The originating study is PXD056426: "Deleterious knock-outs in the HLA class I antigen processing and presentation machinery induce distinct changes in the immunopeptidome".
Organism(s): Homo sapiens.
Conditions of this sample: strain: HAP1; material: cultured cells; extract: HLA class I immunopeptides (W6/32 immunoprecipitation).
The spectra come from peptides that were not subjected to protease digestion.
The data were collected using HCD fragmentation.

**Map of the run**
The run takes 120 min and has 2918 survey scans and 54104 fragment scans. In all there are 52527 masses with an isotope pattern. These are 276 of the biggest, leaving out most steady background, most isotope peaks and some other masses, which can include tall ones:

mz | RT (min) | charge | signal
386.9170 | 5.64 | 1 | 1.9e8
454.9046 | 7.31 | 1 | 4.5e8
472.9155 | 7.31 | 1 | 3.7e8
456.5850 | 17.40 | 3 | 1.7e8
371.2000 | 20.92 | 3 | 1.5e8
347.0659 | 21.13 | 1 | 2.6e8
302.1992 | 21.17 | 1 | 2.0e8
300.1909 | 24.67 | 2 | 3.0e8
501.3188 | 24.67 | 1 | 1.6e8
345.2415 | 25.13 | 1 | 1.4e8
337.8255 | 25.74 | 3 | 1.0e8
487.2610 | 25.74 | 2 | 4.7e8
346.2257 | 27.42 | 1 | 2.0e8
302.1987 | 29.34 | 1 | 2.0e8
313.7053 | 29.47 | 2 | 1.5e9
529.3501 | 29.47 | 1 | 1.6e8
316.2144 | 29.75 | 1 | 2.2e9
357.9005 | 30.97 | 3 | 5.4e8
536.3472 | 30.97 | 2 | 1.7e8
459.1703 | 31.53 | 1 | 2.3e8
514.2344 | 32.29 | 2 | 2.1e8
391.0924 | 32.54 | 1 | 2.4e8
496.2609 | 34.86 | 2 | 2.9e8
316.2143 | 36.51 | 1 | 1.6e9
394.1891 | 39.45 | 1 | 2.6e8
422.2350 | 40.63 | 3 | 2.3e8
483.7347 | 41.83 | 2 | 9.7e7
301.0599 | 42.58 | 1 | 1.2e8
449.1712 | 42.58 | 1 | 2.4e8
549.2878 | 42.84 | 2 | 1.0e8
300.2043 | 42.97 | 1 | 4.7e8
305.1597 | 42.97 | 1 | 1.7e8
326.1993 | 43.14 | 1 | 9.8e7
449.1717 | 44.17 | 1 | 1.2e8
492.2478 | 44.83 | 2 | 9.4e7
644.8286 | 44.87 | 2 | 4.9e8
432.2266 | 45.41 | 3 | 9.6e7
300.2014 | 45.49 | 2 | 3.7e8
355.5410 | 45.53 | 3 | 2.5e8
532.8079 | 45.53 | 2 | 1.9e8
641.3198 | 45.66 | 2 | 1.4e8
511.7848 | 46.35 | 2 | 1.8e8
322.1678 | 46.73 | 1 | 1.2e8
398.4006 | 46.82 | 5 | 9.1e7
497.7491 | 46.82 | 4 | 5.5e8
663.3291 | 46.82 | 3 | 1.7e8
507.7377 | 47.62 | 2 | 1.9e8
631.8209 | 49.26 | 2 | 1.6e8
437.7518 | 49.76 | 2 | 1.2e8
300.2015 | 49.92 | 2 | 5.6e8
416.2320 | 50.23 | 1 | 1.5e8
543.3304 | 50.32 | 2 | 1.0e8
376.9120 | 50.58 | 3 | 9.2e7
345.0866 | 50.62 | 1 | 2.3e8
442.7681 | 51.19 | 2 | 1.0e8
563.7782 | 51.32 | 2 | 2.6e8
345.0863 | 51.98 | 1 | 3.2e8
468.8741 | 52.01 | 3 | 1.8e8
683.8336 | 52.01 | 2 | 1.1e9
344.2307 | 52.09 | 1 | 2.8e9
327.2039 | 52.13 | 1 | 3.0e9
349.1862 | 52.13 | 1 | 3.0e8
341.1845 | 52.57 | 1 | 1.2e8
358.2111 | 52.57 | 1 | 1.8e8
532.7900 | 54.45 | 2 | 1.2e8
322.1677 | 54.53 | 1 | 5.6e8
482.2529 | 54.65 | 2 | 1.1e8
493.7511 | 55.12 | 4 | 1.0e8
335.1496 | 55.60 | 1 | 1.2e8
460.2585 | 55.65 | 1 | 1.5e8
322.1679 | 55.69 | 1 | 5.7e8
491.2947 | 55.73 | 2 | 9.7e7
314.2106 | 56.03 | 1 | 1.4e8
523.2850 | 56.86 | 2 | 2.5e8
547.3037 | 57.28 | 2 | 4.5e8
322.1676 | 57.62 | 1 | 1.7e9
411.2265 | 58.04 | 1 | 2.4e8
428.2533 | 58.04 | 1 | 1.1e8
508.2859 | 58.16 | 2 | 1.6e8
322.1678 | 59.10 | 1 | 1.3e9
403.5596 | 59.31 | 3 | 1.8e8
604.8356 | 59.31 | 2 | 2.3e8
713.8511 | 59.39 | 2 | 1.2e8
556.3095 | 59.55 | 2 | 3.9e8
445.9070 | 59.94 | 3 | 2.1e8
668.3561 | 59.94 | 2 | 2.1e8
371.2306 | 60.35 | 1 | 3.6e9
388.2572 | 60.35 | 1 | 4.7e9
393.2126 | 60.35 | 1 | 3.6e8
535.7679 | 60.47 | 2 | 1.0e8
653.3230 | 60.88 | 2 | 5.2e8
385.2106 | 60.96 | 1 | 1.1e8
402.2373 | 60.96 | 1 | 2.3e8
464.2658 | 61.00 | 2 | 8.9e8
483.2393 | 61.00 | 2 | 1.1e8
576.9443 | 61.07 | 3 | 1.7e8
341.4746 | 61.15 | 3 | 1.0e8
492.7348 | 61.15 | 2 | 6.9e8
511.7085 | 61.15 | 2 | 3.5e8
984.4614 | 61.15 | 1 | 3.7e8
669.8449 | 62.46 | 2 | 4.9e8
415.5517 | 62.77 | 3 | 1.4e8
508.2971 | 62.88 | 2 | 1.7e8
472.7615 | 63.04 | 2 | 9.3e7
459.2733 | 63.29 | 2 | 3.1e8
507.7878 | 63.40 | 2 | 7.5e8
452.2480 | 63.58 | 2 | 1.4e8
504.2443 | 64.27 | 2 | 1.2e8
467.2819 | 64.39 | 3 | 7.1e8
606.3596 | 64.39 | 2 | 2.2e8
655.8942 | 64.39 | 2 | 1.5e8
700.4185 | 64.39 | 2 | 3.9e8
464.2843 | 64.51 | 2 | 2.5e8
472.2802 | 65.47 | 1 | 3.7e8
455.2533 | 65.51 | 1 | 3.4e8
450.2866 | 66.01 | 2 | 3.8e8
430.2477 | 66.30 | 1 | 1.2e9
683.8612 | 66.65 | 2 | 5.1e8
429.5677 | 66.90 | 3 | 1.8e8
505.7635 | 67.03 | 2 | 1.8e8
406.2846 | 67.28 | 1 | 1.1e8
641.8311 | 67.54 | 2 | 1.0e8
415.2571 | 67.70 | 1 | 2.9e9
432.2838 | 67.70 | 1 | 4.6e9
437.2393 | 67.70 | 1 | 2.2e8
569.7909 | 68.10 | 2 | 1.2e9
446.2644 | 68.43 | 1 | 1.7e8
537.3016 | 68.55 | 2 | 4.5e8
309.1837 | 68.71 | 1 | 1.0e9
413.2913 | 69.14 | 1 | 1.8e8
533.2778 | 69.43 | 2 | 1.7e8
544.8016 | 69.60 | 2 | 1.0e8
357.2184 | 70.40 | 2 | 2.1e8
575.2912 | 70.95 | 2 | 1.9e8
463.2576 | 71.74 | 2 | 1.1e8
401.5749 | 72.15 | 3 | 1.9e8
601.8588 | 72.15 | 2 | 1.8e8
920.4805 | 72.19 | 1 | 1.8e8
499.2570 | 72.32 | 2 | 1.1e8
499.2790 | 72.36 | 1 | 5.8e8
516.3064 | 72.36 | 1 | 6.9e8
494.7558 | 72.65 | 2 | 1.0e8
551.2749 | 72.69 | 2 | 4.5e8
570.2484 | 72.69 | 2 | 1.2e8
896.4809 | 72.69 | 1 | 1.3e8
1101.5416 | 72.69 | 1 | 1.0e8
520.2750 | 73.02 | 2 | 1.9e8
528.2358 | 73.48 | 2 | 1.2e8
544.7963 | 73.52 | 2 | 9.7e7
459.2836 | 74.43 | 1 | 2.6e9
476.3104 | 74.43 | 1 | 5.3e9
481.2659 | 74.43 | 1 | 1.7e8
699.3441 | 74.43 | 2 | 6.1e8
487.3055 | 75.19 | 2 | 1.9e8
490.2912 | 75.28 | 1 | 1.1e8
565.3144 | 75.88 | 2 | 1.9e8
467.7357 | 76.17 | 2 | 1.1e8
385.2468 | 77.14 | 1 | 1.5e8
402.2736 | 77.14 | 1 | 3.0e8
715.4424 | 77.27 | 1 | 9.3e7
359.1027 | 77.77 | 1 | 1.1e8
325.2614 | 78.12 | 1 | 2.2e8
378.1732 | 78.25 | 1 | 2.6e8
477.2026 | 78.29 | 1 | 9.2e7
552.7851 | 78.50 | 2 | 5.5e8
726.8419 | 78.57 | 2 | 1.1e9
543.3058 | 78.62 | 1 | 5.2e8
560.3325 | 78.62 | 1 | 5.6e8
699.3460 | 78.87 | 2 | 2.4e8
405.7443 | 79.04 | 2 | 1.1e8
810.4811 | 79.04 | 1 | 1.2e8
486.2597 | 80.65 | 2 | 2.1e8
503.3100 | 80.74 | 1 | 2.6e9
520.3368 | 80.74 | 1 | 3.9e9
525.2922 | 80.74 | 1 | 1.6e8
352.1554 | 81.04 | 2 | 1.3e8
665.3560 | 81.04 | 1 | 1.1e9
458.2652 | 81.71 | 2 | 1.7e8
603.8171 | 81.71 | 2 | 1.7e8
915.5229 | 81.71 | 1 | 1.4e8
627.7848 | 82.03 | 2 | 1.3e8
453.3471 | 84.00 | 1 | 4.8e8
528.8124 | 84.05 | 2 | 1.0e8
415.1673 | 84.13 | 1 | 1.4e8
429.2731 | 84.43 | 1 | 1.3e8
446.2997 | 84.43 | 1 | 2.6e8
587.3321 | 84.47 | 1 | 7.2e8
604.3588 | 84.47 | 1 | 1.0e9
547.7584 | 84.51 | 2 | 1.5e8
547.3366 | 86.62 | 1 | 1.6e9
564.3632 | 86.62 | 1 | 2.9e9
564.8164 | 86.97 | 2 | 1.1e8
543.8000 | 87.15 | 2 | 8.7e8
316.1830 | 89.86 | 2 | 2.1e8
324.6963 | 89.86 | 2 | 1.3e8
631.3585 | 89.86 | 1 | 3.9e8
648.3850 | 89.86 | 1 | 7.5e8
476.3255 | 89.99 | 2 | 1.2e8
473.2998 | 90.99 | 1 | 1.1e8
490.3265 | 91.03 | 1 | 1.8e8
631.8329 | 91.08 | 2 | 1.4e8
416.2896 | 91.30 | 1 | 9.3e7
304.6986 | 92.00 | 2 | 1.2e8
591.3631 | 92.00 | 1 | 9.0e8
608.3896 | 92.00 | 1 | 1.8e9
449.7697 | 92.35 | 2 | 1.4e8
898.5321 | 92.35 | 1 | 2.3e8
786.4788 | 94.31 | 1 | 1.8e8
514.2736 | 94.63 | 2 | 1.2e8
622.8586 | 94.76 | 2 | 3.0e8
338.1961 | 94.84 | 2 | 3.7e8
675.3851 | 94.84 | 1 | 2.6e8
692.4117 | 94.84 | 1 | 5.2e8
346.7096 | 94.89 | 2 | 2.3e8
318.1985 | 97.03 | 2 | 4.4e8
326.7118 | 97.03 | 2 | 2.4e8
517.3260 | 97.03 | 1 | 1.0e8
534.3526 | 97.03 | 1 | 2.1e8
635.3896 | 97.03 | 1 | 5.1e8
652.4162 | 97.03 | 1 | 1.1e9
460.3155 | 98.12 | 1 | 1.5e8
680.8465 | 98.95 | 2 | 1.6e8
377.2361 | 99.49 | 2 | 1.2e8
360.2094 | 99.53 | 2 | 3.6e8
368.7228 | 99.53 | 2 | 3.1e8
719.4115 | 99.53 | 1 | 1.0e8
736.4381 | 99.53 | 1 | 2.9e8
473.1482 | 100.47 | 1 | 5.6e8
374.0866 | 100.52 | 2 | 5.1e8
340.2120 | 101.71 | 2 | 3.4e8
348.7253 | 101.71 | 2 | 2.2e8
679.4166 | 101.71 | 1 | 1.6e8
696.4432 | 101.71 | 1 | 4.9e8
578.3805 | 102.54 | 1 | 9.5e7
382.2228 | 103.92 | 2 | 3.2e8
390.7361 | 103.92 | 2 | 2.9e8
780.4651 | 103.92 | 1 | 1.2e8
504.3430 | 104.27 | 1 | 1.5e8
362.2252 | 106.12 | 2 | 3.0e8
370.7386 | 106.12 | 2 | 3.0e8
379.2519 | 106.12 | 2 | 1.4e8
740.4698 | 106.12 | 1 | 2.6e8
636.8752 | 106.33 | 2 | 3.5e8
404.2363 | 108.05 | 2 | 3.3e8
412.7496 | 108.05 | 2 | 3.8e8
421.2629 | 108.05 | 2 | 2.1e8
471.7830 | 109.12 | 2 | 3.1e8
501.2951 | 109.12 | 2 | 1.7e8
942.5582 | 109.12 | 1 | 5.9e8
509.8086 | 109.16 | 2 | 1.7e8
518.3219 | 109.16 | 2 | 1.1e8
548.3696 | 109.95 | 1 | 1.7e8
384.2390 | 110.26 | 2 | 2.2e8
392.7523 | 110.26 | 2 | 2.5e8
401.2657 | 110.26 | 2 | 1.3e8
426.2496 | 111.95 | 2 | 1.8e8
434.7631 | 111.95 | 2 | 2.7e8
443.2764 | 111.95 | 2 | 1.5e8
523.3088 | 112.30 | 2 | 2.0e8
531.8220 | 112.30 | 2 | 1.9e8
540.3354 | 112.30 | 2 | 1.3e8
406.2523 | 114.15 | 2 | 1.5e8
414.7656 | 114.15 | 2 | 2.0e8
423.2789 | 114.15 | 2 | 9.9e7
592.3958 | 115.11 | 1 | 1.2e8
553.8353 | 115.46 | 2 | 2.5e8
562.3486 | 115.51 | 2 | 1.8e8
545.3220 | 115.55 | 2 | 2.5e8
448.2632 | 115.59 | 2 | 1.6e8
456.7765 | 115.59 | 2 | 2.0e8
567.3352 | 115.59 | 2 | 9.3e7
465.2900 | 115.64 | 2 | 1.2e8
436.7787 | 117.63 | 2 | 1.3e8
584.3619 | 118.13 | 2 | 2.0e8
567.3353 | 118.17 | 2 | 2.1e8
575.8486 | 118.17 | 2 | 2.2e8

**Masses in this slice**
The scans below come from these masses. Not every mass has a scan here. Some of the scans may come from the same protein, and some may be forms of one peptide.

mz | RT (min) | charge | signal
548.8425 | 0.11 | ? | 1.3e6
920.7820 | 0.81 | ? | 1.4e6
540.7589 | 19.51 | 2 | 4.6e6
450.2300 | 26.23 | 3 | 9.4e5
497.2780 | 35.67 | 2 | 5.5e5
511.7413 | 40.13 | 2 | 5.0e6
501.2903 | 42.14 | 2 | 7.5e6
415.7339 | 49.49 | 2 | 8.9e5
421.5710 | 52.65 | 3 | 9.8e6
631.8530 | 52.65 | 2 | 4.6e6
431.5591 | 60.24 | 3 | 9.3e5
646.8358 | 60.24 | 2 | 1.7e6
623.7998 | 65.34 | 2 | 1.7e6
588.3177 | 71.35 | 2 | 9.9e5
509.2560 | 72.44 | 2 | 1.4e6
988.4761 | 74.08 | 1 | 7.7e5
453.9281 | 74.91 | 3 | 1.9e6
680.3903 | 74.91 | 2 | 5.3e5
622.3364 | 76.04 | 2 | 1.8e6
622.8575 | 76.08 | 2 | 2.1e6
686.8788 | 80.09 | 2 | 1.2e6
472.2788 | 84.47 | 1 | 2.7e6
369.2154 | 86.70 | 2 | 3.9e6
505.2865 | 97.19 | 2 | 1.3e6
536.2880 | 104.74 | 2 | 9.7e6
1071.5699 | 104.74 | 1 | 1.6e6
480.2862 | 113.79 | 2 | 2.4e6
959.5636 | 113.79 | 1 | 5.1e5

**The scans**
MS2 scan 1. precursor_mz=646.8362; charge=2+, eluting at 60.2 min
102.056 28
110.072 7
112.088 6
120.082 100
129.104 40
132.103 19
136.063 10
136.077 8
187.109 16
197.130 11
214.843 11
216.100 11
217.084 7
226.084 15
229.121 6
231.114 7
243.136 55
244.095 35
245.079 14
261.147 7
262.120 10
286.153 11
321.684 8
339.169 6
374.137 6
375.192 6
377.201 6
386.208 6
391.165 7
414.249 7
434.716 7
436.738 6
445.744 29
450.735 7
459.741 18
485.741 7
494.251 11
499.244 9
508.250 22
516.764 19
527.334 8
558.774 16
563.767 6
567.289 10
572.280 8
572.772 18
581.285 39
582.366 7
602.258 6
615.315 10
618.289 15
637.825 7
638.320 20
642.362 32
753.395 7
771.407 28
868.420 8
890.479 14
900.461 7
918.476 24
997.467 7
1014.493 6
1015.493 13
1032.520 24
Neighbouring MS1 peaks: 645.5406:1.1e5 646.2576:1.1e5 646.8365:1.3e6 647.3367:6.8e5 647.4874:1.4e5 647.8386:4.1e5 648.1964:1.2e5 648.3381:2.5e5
Plausible peptides:
1. REKLDEFNEL [high]
From: Pericentrin (PCNT, O95613)
Fragment annotation: imm(F) = 120.082, y2-H2O = 243.136, b9(2+) = 581.285, NE internal = 244.095, b5 = 642.362, imm(E) = 102.056, b6 = 771.407, b8 = 1032.520, b7 = 918.476, b8-NH3(2+) = 508.250, prec-NH3(2+) = 638.320, b8(2+) = 516.764, y1 = 132.103, b9-NH3(2+) = 572.772, b7(2+) = 459.741, NE-H2O internal = 226.084, a7 = 890.479, DE internal = 245.079, b8-NH3 = 1015.493, NE-CO internal = 216.100, b2 = 286.153, FN internal = 262.120, b5(2+) = 321.684, b4 = 527.334, b9-H2O(2+) = 572.280, b3 = 414.249, EFN internal = 391.165, prec-H2O(2+) = 637.825, DE-CO internal = 217.084, b6-H2O = 753.395, y2 = 261.147, b7-H2O(2+) = 450.735, b7-H2O = 900.461, imm(R-NH3) = 112.088, y3 = 375.192, b6(2+) = 386.208, b6-H2O(2+) = 377.201, LD internal = 229.121

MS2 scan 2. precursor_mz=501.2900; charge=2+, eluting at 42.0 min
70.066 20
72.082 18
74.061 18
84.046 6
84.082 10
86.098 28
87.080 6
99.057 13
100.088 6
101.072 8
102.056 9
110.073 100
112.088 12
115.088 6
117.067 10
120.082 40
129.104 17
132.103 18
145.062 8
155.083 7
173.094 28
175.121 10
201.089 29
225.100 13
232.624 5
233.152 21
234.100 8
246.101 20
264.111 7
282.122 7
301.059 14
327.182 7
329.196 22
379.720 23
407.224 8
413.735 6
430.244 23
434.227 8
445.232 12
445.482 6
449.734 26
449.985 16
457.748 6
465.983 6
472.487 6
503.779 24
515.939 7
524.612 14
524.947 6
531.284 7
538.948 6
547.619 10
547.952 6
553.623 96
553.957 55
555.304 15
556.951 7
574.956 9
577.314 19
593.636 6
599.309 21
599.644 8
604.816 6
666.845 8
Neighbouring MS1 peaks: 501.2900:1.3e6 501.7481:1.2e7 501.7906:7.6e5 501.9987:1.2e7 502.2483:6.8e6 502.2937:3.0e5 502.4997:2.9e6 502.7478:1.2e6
Plausible peptides: no peptide assigned

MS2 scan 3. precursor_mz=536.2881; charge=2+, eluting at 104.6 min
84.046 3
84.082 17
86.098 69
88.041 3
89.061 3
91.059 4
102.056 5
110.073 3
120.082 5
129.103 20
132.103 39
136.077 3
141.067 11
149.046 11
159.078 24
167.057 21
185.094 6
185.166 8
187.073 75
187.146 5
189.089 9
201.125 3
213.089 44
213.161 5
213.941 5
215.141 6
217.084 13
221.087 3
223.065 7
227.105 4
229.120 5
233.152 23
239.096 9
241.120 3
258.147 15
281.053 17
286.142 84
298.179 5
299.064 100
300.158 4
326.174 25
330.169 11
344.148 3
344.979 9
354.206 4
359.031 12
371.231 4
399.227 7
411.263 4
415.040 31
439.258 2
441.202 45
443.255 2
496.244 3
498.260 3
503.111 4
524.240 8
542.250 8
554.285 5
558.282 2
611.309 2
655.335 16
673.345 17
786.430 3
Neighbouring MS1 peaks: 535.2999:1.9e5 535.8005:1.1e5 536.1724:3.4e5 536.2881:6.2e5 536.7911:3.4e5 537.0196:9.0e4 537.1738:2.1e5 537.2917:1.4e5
Plausible peptides:
1. GEVLPDIDTL [high]
From: Optineurin (OPTN, Q96CV9)
Fragment annotation: b3 = 286.142, b2 = 187.073, imm(L/I) = 86.098, PDID internal = 441.202, PD internal = 213.089, y1 = 132.103, LPD internal = 326.174, a2 = 159.078, y2 = 233.152, y6 = 673.345, y6-H2O = 655.335, a3 = 258.147, DT internal = 217.084, y3-H2O = 330.169, DT-CO internal = 189.089, VL-CO internal = 185.166, PDIDT internal = 542.250, b4 = 399.227, y2-H2O = 215.141, PD-CO internal = 185.094, EV internal = 229.120, imm(E) = 102.056, VL internal = 213.161, a4 = 371.231, EV-CO internal = 201.125, imm(E-H2O) = 84.046, y7 = 786.430, DID internal = 344.148, imm(D) = 88.041, y4-H2O = 443.255, EVLP internal = 439.258, y5-H2O = 558.282, b6 = 611.309

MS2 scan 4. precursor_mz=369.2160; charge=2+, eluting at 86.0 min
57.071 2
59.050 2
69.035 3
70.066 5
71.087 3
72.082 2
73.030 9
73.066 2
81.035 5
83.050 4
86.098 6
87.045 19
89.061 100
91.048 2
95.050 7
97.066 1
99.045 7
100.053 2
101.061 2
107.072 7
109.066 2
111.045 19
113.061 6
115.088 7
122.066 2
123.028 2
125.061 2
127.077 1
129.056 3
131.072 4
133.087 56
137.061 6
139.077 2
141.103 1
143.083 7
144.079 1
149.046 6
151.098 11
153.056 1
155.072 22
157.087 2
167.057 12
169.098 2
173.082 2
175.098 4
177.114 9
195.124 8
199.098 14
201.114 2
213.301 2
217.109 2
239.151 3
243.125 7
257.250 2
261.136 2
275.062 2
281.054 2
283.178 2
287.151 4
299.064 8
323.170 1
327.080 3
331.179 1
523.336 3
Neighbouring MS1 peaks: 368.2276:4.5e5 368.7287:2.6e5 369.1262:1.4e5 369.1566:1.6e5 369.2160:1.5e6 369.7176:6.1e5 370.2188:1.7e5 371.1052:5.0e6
Plausible peptides: no peptide assigned

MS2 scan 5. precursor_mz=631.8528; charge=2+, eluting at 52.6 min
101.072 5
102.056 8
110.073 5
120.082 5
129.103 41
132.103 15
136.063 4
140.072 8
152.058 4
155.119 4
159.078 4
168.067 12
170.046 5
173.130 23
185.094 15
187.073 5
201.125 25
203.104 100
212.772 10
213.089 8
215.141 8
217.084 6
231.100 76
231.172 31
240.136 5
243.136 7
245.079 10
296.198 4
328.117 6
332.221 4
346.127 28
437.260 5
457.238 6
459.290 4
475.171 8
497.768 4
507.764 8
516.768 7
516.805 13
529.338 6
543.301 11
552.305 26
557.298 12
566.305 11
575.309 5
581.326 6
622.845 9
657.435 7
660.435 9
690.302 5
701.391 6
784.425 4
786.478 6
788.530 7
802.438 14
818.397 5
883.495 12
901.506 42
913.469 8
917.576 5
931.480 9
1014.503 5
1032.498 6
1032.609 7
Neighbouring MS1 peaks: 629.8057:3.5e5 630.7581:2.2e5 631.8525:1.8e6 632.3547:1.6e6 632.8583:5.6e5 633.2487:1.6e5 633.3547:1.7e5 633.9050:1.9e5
Plausible peptides:
1. TEDEKSKLTVL [high]
From: Optineurin (OPTN, Q96CV9)
Fragment annotation: a2 = 203.104, b2 = 231.100, y2 = 231.172, b3 = 346.127, TV internal = 201.125, TV-CO internal = 173.130, y1 = 132.103, y9(2+) = 516.805, b10-H2O(2+) = 557.298, b10(2+) = 566.305, ED internal = 245.079, y6 = 660.435, b8 = 931.480, prec-H2O(2+) = 622.845, imm(E) = 102.056, LT internal = 215.141, b9-H2O(2+) = 507.764, b2-H2O = 213.089, b8-H2O = 913.469, b4 = 475.171, y7 = 788.530, b9(2+) = 516.768, y9 = 1032.609, b8-H2O(2+) = 457.238, y10(2+) = 581.326, b3-H2O = 328.117, ED-CO internal = 217.084, b6 = 690.302, b7 = 818.397, y8 = 917.576, y8(2+) = 459.290, y3 = 332.221

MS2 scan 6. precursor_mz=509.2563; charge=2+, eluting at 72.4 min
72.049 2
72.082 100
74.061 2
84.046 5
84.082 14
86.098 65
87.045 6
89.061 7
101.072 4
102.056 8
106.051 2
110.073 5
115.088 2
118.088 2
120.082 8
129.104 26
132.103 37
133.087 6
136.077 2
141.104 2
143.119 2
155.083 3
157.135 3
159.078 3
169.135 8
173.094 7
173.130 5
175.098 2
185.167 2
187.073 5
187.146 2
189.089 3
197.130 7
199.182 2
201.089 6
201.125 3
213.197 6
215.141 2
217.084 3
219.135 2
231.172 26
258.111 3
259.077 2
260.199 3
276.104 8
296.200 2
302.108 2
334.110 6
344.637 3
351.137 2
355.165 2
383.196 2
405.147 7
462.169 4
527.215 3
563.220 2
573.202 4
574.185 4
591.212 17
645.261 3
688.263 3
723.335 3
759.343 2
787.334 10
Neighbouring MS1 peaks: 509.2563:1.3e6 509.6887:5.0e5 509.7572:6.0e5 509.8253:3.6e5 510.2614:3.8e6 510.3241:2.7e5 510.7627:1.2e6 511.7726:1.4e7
Plausible peptides:
1. GEM(+15.99)QEPVVL [high]
From: Exostosin-like 3 (EXTL3, O43909)
Fragment annotation: imm(V) = 72.082, imm(L/I) = 86.098, y1 = 132.103, y2 = 231.172, b5 = 591.212, b7 = 787.334, imm(E) = 102.056, PV-CO internal = 169.135, M(+15.99)Q internal = 276.104, PV internal = 197.130, EM(+15.99)Q internal = 405.147, b3 = 334.110, b2 = 187.073, imm(E-H2O) = 84.046, b4 = 462.169, b5-NH3 = 574.185, b5-H2O = 573.202, imm(Q) = 101.072, b6 = 688.263, QE internal = 258.111, b7-CH4SO = 723.335, b5-CH4SO = 527.215, a2 = 159.078, a7 = 759.343, PVV internal = 296.200, QEP internal = 355.165, a5 = 563.220

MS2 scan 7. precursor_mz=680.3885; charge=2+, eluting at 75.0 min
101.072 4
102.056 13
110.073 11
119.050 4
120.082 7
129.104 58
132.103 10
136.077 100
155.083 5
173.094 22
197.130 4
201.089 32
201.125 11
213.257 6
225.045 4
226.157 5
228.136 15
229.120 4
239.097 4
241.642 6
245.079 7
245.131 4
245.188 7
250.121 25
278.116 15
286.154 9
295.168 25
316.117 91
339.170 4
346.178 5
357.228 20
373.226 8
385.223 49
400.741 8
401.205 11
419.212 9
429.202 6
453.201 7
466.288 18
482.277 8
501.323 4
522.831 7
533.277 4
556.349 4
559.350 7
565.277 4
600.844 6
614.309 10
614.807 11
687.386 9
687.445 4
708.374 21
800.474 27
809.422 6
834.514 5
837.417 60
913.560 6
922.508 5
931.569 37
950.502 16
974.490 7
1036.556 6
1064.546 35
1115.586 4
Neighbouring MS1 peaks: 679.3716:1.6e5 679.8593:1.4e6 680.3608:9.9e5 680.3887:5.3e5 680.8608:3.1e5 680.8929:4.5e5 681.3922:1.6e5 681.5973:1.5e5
Plausible peptides:
1. AEDLPFKKGEIL [high]
From: Crk-like protein (CRKL, P46109)
Fragment annotation: b3 = 316.117, y8 = 931.569, b2 = 201.089, a2 = 173.094, y8(2+) = 466.288, imm(E) = 102.056, a4 = 401.205, y1 = 132.103, PFKKGE internal = 687.386, PFK internal = 373.226, y9(2+) = 522.831, imm(F) = 120.082, y2 = 245.188, y5 = 559.350, y8-H2O = 913.560, b4 = 429.202, y7 = 834.514, PFKK internal = 501.323, b10 = 1115.586, y6 = 687.445

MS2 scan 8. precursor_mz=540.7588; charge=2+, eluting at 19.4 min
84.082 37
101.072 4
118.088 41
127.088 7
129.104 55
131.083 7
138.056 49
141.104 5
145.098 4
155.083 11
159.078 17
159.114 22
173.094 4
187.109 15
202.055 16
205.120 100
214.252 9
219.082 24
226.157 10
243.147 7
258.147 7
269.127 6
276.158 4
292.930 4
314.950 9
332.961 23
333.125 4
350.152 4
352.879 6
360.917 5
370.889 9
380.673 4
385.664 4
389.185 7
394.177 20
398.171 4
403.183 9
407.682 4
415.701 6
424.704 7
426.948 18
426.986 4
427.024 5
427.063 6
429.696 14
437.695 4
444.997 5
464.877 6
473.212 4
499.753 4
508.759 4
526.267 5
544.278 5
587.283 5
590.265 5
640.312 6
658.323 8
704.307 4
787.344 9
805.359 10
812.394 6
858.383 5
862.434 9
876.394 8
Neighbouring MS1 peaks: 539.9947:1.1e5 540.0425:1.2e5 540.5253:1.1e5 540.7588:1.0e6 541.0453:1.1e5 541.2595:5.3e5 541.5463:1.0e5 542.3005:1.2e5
Plausible peptides:
1. AM(+15.99)NKEGGTASV [high]
From: Sterile alpha motif domain-containing protein 1 (SAMD1, Q6SPF0)
Fragment annotation: y2 = 205.120, y1 = 118.088, imm(K-NH3) = 84.082, b2 = 219.082, b8-H2O(2+) = 394.177, y2-H2O = 187.109, b9-H2O(2+) = 429.696, b2-CH4SO = 155.083, b8 = 805.359, b8(2+) = 403.183, b8-H2O = 787.344, y9 = 862.434, b9 = 876.394, y3-H2O = 258.147, b7-CH4SO = 640.312, b9-CH4SO = 812.394, b3-CH4SO = 269.127, b5-CH4SO = 526.267, b5 = 590.265, b9-H2O = 858.383, y3 = 276.158, b3 = 333.125, prec-CH4SO(2+) = 508.759, b10-H2O(2+) = 473.212, b7 = 704.307

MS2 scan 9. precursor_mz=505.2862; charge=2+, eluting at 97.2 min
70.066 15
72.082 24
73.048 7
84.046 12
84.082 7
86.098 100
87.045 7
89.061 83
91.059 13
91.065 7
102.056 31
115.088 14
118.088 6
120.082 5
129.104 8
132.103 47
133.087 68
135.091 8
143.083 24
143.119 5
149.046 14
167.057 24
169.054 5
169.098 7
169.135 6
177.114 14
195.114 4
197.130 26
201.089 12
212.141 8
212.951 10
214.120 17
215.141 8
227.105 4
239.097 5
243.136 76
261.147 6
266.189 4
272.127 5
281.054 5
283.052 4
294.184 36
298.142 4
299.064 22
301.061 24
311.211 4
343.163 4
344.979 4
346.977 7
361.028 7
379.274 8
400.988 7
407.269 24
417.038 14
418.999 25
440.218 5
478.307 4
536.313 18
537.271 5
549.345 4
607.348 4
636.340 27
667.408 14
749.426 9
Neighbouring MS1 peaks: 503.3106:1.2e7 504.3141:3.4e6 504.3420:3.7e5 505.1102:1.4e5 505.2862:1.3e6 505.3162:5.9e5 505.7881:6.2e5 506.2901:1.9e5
Plausible peptides:
1. AAAEPPVIEL [high]
From: T-cell acute lymphocytic leukemia protein 1 (TAL1, P17542)
Fragment annotation: imm(L/I) = 86.098, y2-H2O = 243.136, y1 = 132.103, PPV internal = 294.184, imm(E) = 102.056, b7 = 636.340, PPVI internal = 407.269, b2 = 143.083, imm(V) = 72.082, PPVIE internal = 536.313, b3 = 214.120, imm(P) = 70.066, a2 = 115.088, y6 = 667.408, imm(E-H2O) = 84.046, b8 = 749.426, y2 = 261.147, AAE internal = 272.127, b5 = 440.218, b6 = 537.271, b4 = 343.163, AEP internal = 298.142

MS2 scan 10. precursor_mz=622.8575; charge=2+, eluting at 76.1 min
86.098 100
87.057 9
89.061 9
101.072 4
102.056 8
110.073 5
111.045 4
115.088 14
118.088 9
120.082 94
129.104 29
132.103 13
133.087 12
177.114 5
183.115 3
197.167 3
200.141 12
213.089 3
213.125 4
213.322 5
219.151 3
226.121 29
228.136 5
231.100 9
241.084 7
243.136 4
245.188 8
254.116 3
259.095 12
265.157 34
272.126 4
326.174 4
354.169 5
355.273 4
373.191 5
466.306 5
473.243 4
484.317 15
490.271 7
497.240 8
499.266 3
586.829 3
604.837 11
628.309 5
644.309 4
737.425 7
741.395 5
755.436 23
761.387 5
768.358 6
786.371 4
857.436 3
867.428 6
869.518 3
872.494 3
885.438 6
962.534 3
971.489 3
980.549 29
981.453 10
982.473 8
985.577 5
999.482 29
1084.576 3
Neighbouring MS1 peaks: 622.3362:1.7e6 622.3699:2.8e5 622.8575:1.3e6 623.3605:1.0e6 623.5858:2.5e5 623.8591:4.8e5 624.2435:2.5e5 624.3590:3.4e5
Plausible peptides:
1. KLLEPSSPQFV [high]
From: Fanconi anemia group I protein (FANCI, Q9NVI1)
Fragment annotation: imm(L/I) = 86.098, imm(F) = 120.082, y2 = 265.157, PQ internal = 226.121, b9 = 980.549, b7 = 755.436, b4 = 484.317, y1 = 118.088, PSSPQ internal = 497.240, imm(E) = 102.056, y4 = 490.271, b7-H2O = 737.425, b4-H2O = 466.306, y7 = 761.387, PQF internal = 373.191, y4-NH3 = 473.243, PSS internal = 272.126, LE internal = 243.136, imm(Q) = 101.072, PSSPQF internal = 644.309, b3 = 355.273, PSS-H2O internal = 254.116, b9-H2O = 962.534
Likely interfering peptide: EEIEREVNIL (2+, m/z 622.34): y1 = 132.103, y2 = 245.188, b2 = 259.095, b6 = 786.371, y7 = 872.494, b7 = 885.438, y8 = 985.577, b8 = 999.482

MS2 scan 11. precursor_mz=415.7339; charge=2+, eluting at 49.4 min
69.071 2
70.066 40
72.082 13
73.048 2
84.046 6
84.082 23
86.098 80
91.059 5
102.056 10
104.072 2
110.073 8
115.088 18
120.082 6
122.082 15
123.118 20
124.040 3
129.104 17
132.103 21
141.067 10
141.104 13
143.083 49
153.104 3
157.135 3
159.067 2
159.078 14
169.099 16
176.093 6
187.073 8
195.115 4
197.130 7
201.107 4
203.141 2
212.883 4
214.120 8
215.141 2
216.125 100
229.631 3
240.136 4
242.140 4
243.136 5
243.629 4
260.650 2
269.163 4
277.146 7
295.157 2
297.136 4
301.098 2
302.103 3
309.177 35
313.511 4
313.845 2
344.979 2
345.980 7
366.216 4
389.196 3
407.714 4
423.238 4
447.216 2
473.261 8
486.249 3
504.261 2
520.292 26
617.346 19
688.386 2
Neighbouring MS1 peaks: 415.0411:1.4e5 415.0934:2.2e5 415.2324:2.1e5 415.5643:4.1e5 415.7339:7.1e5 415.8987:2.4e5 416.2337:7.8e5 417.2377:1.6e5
Plausible peptides: unidentified

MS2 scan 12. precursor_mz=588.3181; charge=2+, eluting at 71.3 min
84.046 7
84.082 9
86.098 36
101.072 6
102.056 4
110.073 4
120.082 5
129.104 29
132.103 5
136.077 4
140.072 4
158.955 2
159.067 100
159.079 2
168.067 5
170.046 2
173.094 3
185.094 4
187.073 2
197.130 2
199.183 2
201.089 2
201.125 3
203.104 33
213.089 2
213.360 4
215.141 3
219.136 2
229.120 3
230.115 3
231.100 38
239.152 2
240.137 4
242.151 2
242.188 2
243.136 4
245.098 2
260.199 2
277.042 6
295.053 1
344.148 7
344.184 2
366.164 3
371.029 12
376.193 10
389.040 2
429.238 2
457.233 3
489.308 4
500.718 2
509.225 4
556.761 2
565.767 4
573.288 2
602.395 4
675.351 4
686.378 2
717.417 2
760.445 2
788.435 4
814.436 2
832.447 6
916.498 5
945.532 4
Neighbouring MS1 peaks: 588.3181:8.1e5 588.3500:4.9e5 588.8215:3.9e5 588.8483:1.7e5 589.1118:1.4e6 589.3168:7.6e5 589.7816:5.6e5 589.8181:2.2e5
Plausible peptides:
1. TEIDDLKTQL [high]
From: Syntaphilin (SNPH, O15079)
Fragment annotation: b2 = 231.100, imm(L/I) = 86.098, a2 = 203.104, imm(K-NH3) = 84.082, imm(E-H2O) = 84.046, IDD internal = 344.148, imm(Q) = 101.072, y7 = 832.447, y1 = 132.103, y4 = 489.308, imm(E) = 102.056, y8 = 945.532, y2-NH3 = 243.136, y5 = 602.395, IDDL internal = 457.233, y6 = 717.417, y2-H2O = 242.151, y7-H2O = 814.436, b2-H2O = 213.089, b3 = 344.184

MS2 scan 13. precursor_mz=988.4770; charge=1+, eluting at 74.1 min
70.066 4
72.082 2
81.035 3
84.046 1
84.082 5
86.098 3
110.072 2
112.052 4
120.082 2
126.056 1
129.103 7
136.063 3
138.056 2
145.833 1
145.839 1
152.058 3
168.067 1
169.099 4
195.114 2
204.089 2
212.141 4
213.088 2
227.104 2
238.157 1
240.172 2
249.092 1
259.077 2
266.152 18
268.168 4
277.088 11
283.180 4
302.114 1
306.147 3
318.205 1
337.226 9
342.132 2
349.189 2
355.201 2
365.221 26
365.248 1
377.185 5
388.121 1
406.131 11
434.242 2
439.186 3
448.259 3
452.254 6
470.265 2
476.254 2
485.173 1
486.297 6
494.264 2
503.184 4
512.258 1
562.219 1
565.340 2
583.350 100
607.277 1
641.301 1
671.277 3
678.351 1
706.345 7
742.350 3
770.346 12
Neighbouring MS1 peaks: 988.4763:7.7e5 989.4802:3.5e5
Plausible peptides:
1. M(+15.99)EEPPAVSL [high]
From: Spindlin interactor and repressor of chromatin-binding protein (SPINDOC, Q9BUA3)
Fragment annotation: y6 = 583.350, PPAV internal = 365.221, PPA internal = 266.152, b7 = 770.346, b3 = 406.131, b2 = 277.088, b7-CH4SO = 706.345, PPAVS internal = 452.254, y5 = 486.297, PAV internal = 268.168, imm(P) = 70.066, PA internal = 169.099, b4 = 503.184, a7 = 742.350, imm(L/I) = 86.098, b6 = 671.277, b4-CH4SO = 439.186, y6-H2O = 565.340, EP internal = 227.104, imm(V) = 72.082, PP internal = 195.114, b2-CH4SO = 213.088, b3-CH4SO = 342.132, PAVS internal = 355.201, imm(E-H2O) = 84.046, a2 = 249.092, b6-CH4SO = 607.277, y3 = 318.205, b4-H2O = 485.173

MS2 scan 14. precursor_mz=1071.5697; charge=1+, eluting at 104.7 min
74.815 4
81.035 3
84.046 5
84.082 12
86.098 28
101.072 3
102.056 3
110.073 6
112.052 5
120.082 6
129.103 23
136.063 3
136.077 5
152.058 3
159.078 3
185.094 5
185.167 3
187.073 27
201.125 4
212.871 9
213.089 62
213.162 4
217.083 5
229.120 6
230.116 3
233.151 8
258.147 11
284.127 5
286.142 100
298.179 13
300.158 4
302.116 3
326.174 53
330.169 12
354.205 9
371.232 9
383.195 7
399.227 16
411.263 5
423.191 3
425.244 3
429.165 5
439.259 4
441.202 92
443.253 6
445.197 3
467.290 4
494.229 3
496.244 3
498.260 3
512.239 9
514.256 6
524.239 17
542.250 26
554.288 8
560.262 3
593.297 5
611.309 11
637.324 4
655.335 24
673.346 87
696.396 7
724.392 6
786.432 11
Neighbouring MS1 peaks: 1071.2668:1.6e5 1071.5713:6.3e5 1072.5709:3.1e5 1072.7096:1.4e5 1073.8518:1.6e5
The same neutral mass as scan 3, in a different charge state and at about the same time. The peaks in common include that scan's b2, b3, b4, b6, y2, y6 and y7.
Plausible peptides:
1. GEVLPDIDTL [high]
From: Optineurin (OPTN, Q96CV9)
Fragment annotation: b3 = 286.142, PDID internal = 441.202, y6 = 673.346, LPD internal = 326.174, imm(L/I) = 86.098, b2 = 187.073, PDIDT internal = 542.250, y6-H2O = 655.335, b4 = 399.227, y3-H2O = 330.169, b6 = 611.309, a3 = 258.147, y7 = 786.432, a4 = 371.232, y2 = 233.151, a7 = 696.396, y4-H2O = 443.253, b7 = 724.392, imm(E-H2O) = 84.046, b6-H2O = 593.297, EVLP internal = 439.259, a2 = 159.078, DIDT internal = 445.197, imm(E) = 102.056, VLPD internal = 425.244

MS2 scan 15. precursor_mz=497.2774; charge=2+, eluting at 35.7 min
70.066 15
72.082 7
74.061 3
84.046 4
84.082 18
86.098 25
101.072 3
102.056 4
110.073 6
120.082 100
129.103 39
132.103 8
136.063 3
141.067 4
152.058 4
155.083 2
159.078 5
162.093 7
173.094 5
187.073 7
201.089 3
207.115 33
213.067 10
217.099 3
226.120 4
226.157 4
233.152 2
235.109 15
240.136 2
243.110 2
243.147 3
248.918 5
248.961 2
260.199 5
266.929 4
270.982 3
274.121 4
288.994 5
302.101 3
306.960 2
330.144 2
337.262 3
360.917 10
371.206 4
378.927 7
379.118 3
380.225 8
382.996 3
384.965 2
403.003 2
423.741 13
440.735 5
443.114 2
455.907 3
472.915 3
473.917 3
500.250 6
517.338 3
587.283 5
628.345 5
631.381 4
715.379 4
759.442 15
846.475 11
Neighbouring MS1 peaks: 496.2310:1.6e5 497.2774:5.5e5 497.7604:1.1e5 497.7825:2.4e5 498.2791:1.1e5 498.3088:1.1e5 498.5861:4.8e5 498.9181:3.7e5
Plausible peptides:
1. FSGANKEKL [high]
From: Thioredoxin (TXN, P10599)
Fragment annotation: imm(F) = 120.082, a2 = 207.115, imm(L/I) = 86.098, imm(K-NH3) = 84.082, b2 = 235.109, y7 = 759.442, y8(2+) = 423.741, y8 = 846.475, y1 = 132.103, y7(2+) = 380.225, y2 = 260.199, b3-H2O = 274.121, imm(E-H2O) = 84.046, imm(E) = 102.056, GANK internal = 371.206, y5 = 631.381, b2-H2O = 217.099, y4 = 517.338, NK internal = 243.147, GAN internal = 243.110, SGAN internal = 330.144

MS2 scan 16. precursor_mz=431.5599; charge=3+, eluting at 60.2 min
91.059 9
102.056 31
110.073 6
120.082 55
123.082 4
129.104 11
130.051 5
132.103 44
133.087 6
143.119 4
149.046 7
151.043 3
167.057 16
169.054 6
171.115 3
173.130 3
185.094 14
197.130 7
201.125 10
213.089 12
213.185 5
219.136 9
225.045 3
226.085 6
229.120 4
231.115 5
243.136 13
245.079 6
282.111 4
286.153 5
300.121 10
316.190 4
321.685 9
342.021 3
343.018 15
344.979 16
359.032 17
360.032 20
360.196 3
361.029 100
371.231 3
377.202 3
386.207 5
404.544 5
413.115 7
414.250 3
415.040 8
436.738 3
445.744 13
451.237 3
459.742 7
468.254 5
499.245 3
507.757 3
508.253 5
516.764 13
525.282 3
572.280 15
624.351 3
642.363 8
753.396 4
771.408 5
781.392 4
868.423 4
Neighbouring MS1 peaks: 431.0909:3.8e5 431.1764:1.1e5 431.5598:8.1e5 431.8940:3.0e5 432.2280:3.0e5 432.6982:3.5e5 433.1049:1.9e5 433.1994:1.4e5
Same neutral mass as scan 1, in a different charge state and at about the same time. Shared peaks include scan 1's b3, b5, b5(2+), b6, b6(2+), b7(2+), b8(2+) and y1.
Plausible peptides:
1. REKLDEFNEL [high]
From: Pericentrin (PCNT, O95613)
Fragment annotation: imm(F) = 120.082, y1 = 132.103, imm(E) = 102.056, b9-H2O(2+) = 572.280, b8(2+) = 516.764, y2-H2O = 243.136, b5(2+) = 321.685, b5 = 642.363, b7(2+) = 459.742, b6 = 771.408, b2 = 286.153, b8-NH3(2+) = 508.253, b6(2+) = 386.207, b6-H2O = 753.396, EKL internal = 371.231, b5-H2O = 624.351, b6-H2O(2+) = 377.202, b3 = 414.250, b8-H2O(2+) = 507.757

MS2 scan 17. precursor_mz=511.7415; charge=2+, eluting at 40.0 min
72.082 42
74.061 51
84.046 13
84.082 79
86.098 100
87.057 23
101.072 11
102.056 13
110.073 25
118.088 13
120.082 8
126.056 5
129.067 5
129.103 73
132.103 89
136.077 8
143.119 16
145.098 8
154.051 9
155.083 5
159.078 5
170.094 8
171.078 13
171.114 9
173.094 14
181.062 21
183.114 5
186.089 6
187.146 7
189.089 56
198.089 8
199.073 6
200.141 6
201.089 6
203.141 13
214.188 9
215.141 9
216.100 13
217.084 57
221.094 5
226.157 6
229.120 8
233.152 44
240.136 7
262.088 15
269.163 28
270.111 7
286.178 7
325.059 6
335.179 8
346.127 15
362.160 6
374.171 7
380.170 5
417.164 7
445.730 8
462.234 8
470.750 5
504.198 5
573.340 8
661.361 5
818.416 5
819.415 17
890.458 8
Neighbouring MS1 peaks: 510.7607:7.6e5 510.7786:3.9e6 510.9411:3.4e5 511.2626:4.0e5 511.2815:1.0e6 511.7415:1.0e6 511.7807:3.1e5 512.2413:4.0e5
Plausible peptides:
1. SEEASSQATL [high]
From: Fanconi anemia group I protein (FANCI, Q9NVI1)
Fragment annotation: imm(L/I) = 86.098, y1 = 132.103, b2 = 217.084, a2 = 189.089, imm(T) = 74.061, y2 = 233.152, b3 = 346.127, imm(E-H2O) = 84.046, imm(E) = 102.056, imm(Q) = 101.072, y2-H2O = 215.141, y3-H2O = 286.178, b4 = 417.164, ASSQ internal = 374.171, b2-H2O = 199.073, b5 = 504.198

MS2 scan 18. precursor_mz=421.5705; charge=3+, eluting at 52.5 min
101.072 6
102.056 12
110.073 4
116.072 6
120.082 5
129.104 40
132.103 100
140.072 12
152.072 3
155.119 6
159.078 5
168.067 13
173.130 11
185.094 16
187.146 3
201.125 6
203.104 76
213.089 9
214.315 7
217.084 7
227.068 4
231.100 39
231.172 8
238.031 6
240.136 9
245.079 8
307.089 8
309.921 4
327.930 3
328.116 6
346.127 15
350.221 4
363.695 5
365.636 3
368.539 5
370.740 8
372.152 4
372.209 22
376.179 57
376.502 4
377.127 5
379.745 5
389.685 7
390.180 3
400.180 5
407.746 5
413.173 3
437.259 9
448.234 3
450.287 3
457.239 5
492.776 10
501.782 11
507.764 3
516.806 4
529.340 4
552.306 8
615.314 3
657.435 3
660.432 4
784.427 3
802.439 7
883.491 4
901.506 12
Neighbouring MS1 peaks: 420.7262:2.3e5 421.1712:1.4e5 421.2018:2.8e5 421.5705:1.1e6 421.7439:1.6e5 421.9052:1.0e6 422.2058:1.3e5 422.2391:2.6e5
Same neutral mass as scan 5, at another charge and at about the same time. Shared peaks include scan 5's b2, b3, y1, y2, y6 and y9(2+).
Plausible peptides:
1. TEDEKSKLTVL [high]
From: Optineurin (OPTN, Q96CV9)
Fragment annotation: y1 = 132.103, a2 = 203.104, b2 = 231.100, b3 = 346.127, imm(E) = 102.056, b2-H2O = 213.089, y2 = 231.172, b3-H2O = 328.116, b8-H2O(2+) = 457.239, y6 = 660.432, y9(2+) = 516.806, y8-H2O(2+) = 450.287, b9-H2O(2+) = 507.764

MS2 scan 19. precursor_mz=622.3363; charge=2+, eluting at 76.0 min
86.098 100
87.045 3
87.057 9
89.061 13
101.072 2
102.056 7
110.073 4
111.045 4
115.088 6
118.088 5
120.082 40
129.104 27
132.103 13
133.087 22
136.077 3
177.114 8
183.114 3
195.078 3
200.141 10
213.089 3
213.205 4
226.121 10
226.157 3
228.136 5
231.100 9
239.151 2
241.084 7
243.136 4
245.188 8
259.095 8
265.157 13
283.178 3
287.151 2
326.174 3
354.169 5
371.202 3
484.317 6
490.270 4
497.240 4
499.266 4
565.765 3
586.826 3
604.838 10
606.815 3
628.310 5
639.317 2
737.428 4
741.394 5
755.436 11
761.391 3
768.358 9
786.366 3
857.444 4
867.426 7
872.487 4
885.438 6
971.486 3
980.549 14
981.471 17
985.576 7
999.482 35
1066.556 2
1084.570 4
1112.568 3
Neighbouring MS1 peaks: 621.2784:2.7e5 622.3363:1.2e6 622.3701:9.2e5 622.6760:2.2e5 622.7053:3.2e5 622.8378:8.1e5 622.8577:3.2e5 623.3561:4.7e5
Plausible peptides:
1. EEIEREVNIL [high]
From: Death-associated protein kinase 3 (DAPK3, O43293)
Fragment annotation: imm(L/I) = 86.098, b8 = 999.482, b8-H2O = 981.471, y1 = 132.103, NI-CO internal = 200.141, imm(N) = 87.057, a2 = 231.100, b6-H2O = 768.358, b2 = 259.095, y2 = 245.188, b7-H2O = 867.426, y8 = 985.576, a1 = 102.056, b2-H2O = 241.084, b7 = 885.438, NI internal = 228.136, b3-H2O = 354.169, y7 = 872.487, REVN internal = 499.266, EI internal = 243.136, a9 = 1084.570, a7 = 857.444, a8 = 971.486, b9 = 1112.568, b6 = 786.366, b5-H2O = 639.317
Likely interfering peptide: KLLEPSSPQFV (2+, m/z 622.86): y1 = 118.088, y2 = 265.157, b4 = 484.317, y4 = 490.270, b7 = 755.436, y7 = 761.391, b9 = 980.549

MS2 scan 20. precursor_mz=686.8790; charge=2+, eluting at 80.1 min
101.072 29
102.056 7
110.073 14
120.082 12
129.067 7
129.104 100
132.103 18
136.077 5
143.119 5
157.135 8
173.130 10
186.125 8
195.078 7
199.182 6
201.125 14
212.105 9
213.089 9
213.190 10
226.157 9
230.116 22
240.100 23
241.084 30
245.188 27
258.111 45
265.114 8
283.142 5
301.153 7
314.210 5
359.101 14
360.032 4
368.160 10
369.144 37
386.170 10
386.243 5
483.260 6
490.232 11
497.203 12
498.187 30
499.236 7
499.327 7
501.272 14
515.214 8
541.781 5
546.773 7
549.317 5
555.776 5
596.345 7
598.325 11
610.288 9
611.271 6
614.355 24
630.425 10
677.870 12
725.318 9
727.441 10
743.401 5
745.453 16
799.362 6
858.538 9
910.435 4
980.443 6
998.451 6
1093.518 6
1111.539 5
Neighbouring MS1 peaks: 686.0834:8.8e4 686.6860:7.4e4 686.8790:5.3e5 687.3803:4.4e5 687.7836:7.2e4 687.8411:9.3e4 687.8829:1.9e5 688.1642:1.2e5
Plausible peptides:
1. QEQEIDGKSLLL [high]
From: Sterile alpha motif domain-containing protein 1 (SAMD1, Q6SPF0) (or a close relative)
Fragment annotation: b2 = 258.111, b3-NH3 = 369.144, b2-NH3 = 241.084, b4-NH3 = 498.187, a1 = 101.072, y2 = 245.188, b2-H2O = 240.100, a2 = 230.116, y1 = 132.103, y7 = 745.453, SL internal = 201.125, prec-H2O(2+) = 677.870, b4-H2O = 497.203, SL-CO internal = 173.130, y6 = 630.425, b3-H2O = 368.160, b3 = 386.170, y7-H2O = 727.441, b6-H2O = 725.318, y8 = 858.538, b5-H2O = 610.288, GK internal = 186.125, b4 = 515.214, imm(E) = 102.056, b9-H2O(2+) = 499.236, DGK internal = 301.153, b5-NH3 = 611.271, b9-NH3 = 998.451, y10-H2O(2+) = 549.317, b10-H2O(2+) = 555.776, b10-NH3 = 1111.539, SLL internal = 314.210, GKSL internal = 386.243, b8-H2O = 910.435

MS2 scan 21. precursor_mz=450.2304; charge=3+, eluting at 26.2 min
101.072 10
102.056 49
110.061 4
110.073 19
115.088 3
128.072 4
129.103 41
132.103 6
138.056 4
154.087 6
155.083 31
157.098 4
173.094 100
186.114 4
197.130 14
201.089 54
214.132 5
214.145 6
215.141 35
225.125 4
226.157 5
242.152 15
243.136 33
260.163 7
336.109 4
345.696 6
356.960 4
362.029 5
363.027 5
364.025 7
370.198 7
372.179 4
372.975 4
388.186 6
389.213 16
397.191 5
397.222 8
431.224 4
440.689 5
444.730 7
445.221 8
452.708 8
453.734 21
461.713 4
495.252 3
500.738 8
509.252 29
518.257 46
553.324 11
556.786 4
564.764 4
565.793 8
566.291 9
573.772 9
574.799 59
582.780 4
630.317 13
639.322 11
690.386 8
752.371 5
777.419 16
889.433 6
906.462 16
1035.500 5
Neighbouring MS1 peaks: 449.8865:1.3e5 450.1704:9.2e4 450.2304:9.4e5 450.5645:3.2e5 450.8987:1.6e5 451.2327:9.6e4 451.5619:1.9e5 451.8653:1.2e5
Plausible peptides:
1. AELEESHRHQL [high]
From: Pericentrin (PCNT, O95613)
Fragment annotation: a2 = 173.094, y9(2+) = 574.799, b2 = 201.089, imm(E) = 102.056, y8(2+) = 518.257, y2-NH3 = 243.136, y8-H2O(2+) = 509.252, y7(2+) = 453.734, imm(H) = 110.073, y6(2+) = 389.213, y7 = 906.462, y6 = 777.419, y2-H2O = 242.152, y10-H2O(2+) = 630.317, y4 = 553.324, y10(2+) = 639.322, imm(Q) = 101.072, y9-NH3(2+) = 566.291, y5 = 690.386, y9-H2O(2+) = 565.793, y3 = 397.222, y7-NH3(2+) = 445.221, y7-H2O(2+) = 444.730, y2 = 260.163, y1 = 132.103, y7-NH3 = 889.433, y5(2+) = 345.696, y8 = 1035.500, ELE internal = 372.179, HRH internal = 431.224

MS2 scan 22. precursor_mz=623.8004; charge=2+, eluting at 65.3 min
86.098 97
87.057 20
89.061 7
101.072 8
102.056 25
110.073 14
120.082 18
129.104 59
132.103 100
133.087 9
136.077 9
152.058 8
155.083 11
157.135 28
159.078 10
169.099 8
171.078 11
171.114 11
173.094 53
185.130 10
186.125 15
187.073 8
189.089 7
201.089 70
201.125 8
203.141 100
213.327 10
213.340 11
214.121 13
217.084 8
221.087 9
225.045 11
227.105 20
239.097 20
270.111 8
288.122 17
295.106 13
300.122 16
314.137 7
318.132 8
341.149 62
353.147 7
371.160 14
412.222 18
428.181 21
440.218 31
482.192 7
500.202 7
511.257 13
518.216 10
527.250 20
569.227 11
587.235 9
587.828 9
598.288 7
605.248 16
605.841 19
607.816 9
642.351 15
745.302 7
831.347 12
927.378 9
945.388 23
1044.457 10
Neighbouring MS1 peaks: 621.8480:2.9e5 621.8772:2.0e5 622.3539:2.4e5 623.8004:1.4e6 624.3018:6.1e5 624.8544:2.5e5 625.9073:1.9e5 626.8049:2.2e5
Plausible peptides:
1. AESTESPENVAL [high]
From: U3 small nucleolar RNA-associated protein 25 homolog (UTP25, Q68CQ4)
Fragment annotation: y1 = 132.103, y2 = 203.141, imm(L/I) = 86.098, b2 = 201.089, PEN internal = 341.149, a2 = 173.094, PENV internal = 440.218, imm(E) = 102.056, b9 = 945.388, SPEN internal = 428.181, PE internal = 227.105, imm(N) = 87.057, b3 = 288.122, EST-H2O internal = 300.122, b6 = 605.248, y6 = 642.351, NV-CO internal = 186.125, b4-H2O = 371.160, PENVA internal = 511.257, NV internal = 214.121, b8 = 831.347, ST-H2O internal = 171.078, VA internal = 171.114, y2-H2O = 185.130, b10 = 1044.457, b5 = 518.216, b9-H2O = 927.378, b6-H2O = 587.235, EST internal = 318.132, b3-H2O = 270.111, ES internal = 217.084, b5-H2O = 500.202, ESP internal = 314.137, ST internal = 189.089

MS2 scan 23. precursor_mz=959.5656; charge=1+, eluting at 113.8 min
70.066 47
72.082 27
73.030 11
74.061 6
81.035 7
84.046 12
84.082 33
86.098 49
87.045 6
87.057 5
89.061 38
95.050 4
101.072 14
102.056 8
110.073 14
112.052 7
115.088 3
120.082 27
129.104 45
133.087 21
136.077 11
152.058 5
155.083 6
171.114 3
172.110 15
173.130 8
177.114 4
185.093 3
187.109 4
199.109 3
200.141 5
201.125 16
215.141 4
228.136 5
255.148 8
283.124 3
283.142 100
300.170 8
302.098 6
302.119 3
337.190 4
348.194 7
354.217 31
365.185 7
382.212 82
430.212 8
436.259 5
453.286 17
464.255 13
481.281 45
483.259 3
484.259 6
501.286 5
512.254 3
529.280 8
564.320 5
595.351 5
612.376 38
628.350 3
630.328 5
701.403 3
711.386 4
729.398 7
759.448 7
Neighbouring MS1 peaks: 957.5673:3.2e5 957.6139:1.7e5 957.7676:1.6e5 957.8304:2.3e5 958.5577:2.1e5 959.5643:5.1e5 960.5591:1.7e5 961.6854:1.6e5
Plausible peptides:
1. SLFPGQVVI [high]
From: DNA polymerase alpha subunit B (POLA2, Q14181)
Fragment annotation: PGQ internal = 283.142, PGQV internal = 382.212, imm(L/I) = 86.098, imm(P) = 70.066, PGQVV internal = 481.281, y6 = 612.376, imm(F) = 120.082, imm(V) = 72.082, b2 = 201.125, imm(Q) = 101.072, imm(Q-NH3) = 84.046, FPGQ internal = 430.212, a2 = 173.130, y7 = 759.448, b3 = 348.194, b7 = 729.398, b5-H2O = 484.259, y6-NH3 = 595.351, b6 = 630.328, b7-H2O = 711.386, a7 = 701.403

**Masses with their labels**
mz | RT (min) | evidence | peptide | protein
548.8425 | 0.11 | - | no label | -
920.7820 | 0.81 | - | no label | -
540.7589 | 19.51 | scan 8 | AM(+15.99)NKEGGTASV | SAMD1
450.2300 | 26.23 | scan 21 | AELEESHRHQL | PCNT
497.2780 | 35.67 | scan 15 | FSGANKEKL | TXN
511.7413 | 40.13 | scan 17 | SEEASSQATL | FANCI
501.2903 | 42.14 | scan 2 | no label | -
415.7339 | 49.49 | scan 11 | no label | -
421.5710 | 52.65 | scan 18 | TEDEKSKLTVL | OPTN
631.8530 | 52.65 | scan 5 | TEDEKSKLTVL | OPTN
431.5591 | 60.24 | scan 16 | REKLDEFNEL | PCNT
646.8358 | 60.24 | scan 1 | REKLDEFNEL | PCNT
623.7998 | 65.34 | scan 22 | AESTESPENVAL | UTP25
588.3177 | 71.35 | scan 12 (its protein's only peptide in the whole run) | TEIDDLKTQL | SNPH (rests on one peptide)
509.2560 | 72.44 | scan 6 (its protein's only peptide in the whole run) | GEM(+15.99)QEPVVL | EXTL3 (rests on one peptide)
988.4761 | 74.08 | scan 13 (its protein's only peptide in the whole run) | M(+15.99)EEPPAVSL | SPINDOC (rests on one peptide)
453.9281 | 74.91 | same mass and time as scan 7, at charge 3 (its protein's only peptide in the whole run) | AEDLPFKKGEIL | CRKL (rests on one peptide)
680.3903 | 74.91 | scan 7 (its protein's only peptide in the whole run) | AEDLPFKKGEIL | CRKL (rests on one peptide)
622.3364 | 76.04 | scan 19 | EEIEREVNIL | DAPK3
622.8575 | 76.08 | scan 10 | KLLEPSSPQFV | FANCI
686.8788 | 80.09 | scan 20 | QEQEIDGKSLLL | SAMD1 (or a close relative)
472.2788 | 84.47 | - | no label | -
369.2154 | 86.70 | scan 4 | no label | -
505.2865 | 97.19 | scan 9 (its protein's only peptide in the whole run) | AAAEPPVIEL | TAL1 (rests on one peptide)
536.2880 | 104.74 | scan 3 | GEVLPDIDTL | OPTN
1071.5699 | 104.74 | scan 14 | GEVLPDIDTL | OPTN
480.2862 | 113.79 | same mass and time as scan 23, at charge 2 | SLFPGQVVI | POLA2
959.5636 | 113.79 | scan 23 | SLFPGQVVI | POLA2

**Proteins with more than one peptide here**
- Scans 1, 16 and 21: 2 peptides of Pericentrin (PCNT, O95613). These scans cover residues 595-605 and 1537-1546 of its 3336 residues.
- Scans 3, 5, 14 and 18: 2 peptides of Optineurin (OPTN, Q96CV9). These scans cover residues 379-389 and 559-568 of its 577 residues.
- Scans 8 and 20: 2 peptides of Sterile alpha motif domain-containing protein 1 (SAMD1, Q6SPF0). These scans cover residues 409-419 and 484-495 of its 538 residues. 1 of the peptides could also come from a close relative.
- Scans 10 and 17: 2 peptides of Fanconi anemia group I protein (FANCI, Q9NVI1). These scans cover residues 994-1004 and 1116-1125 of its 1328 residues.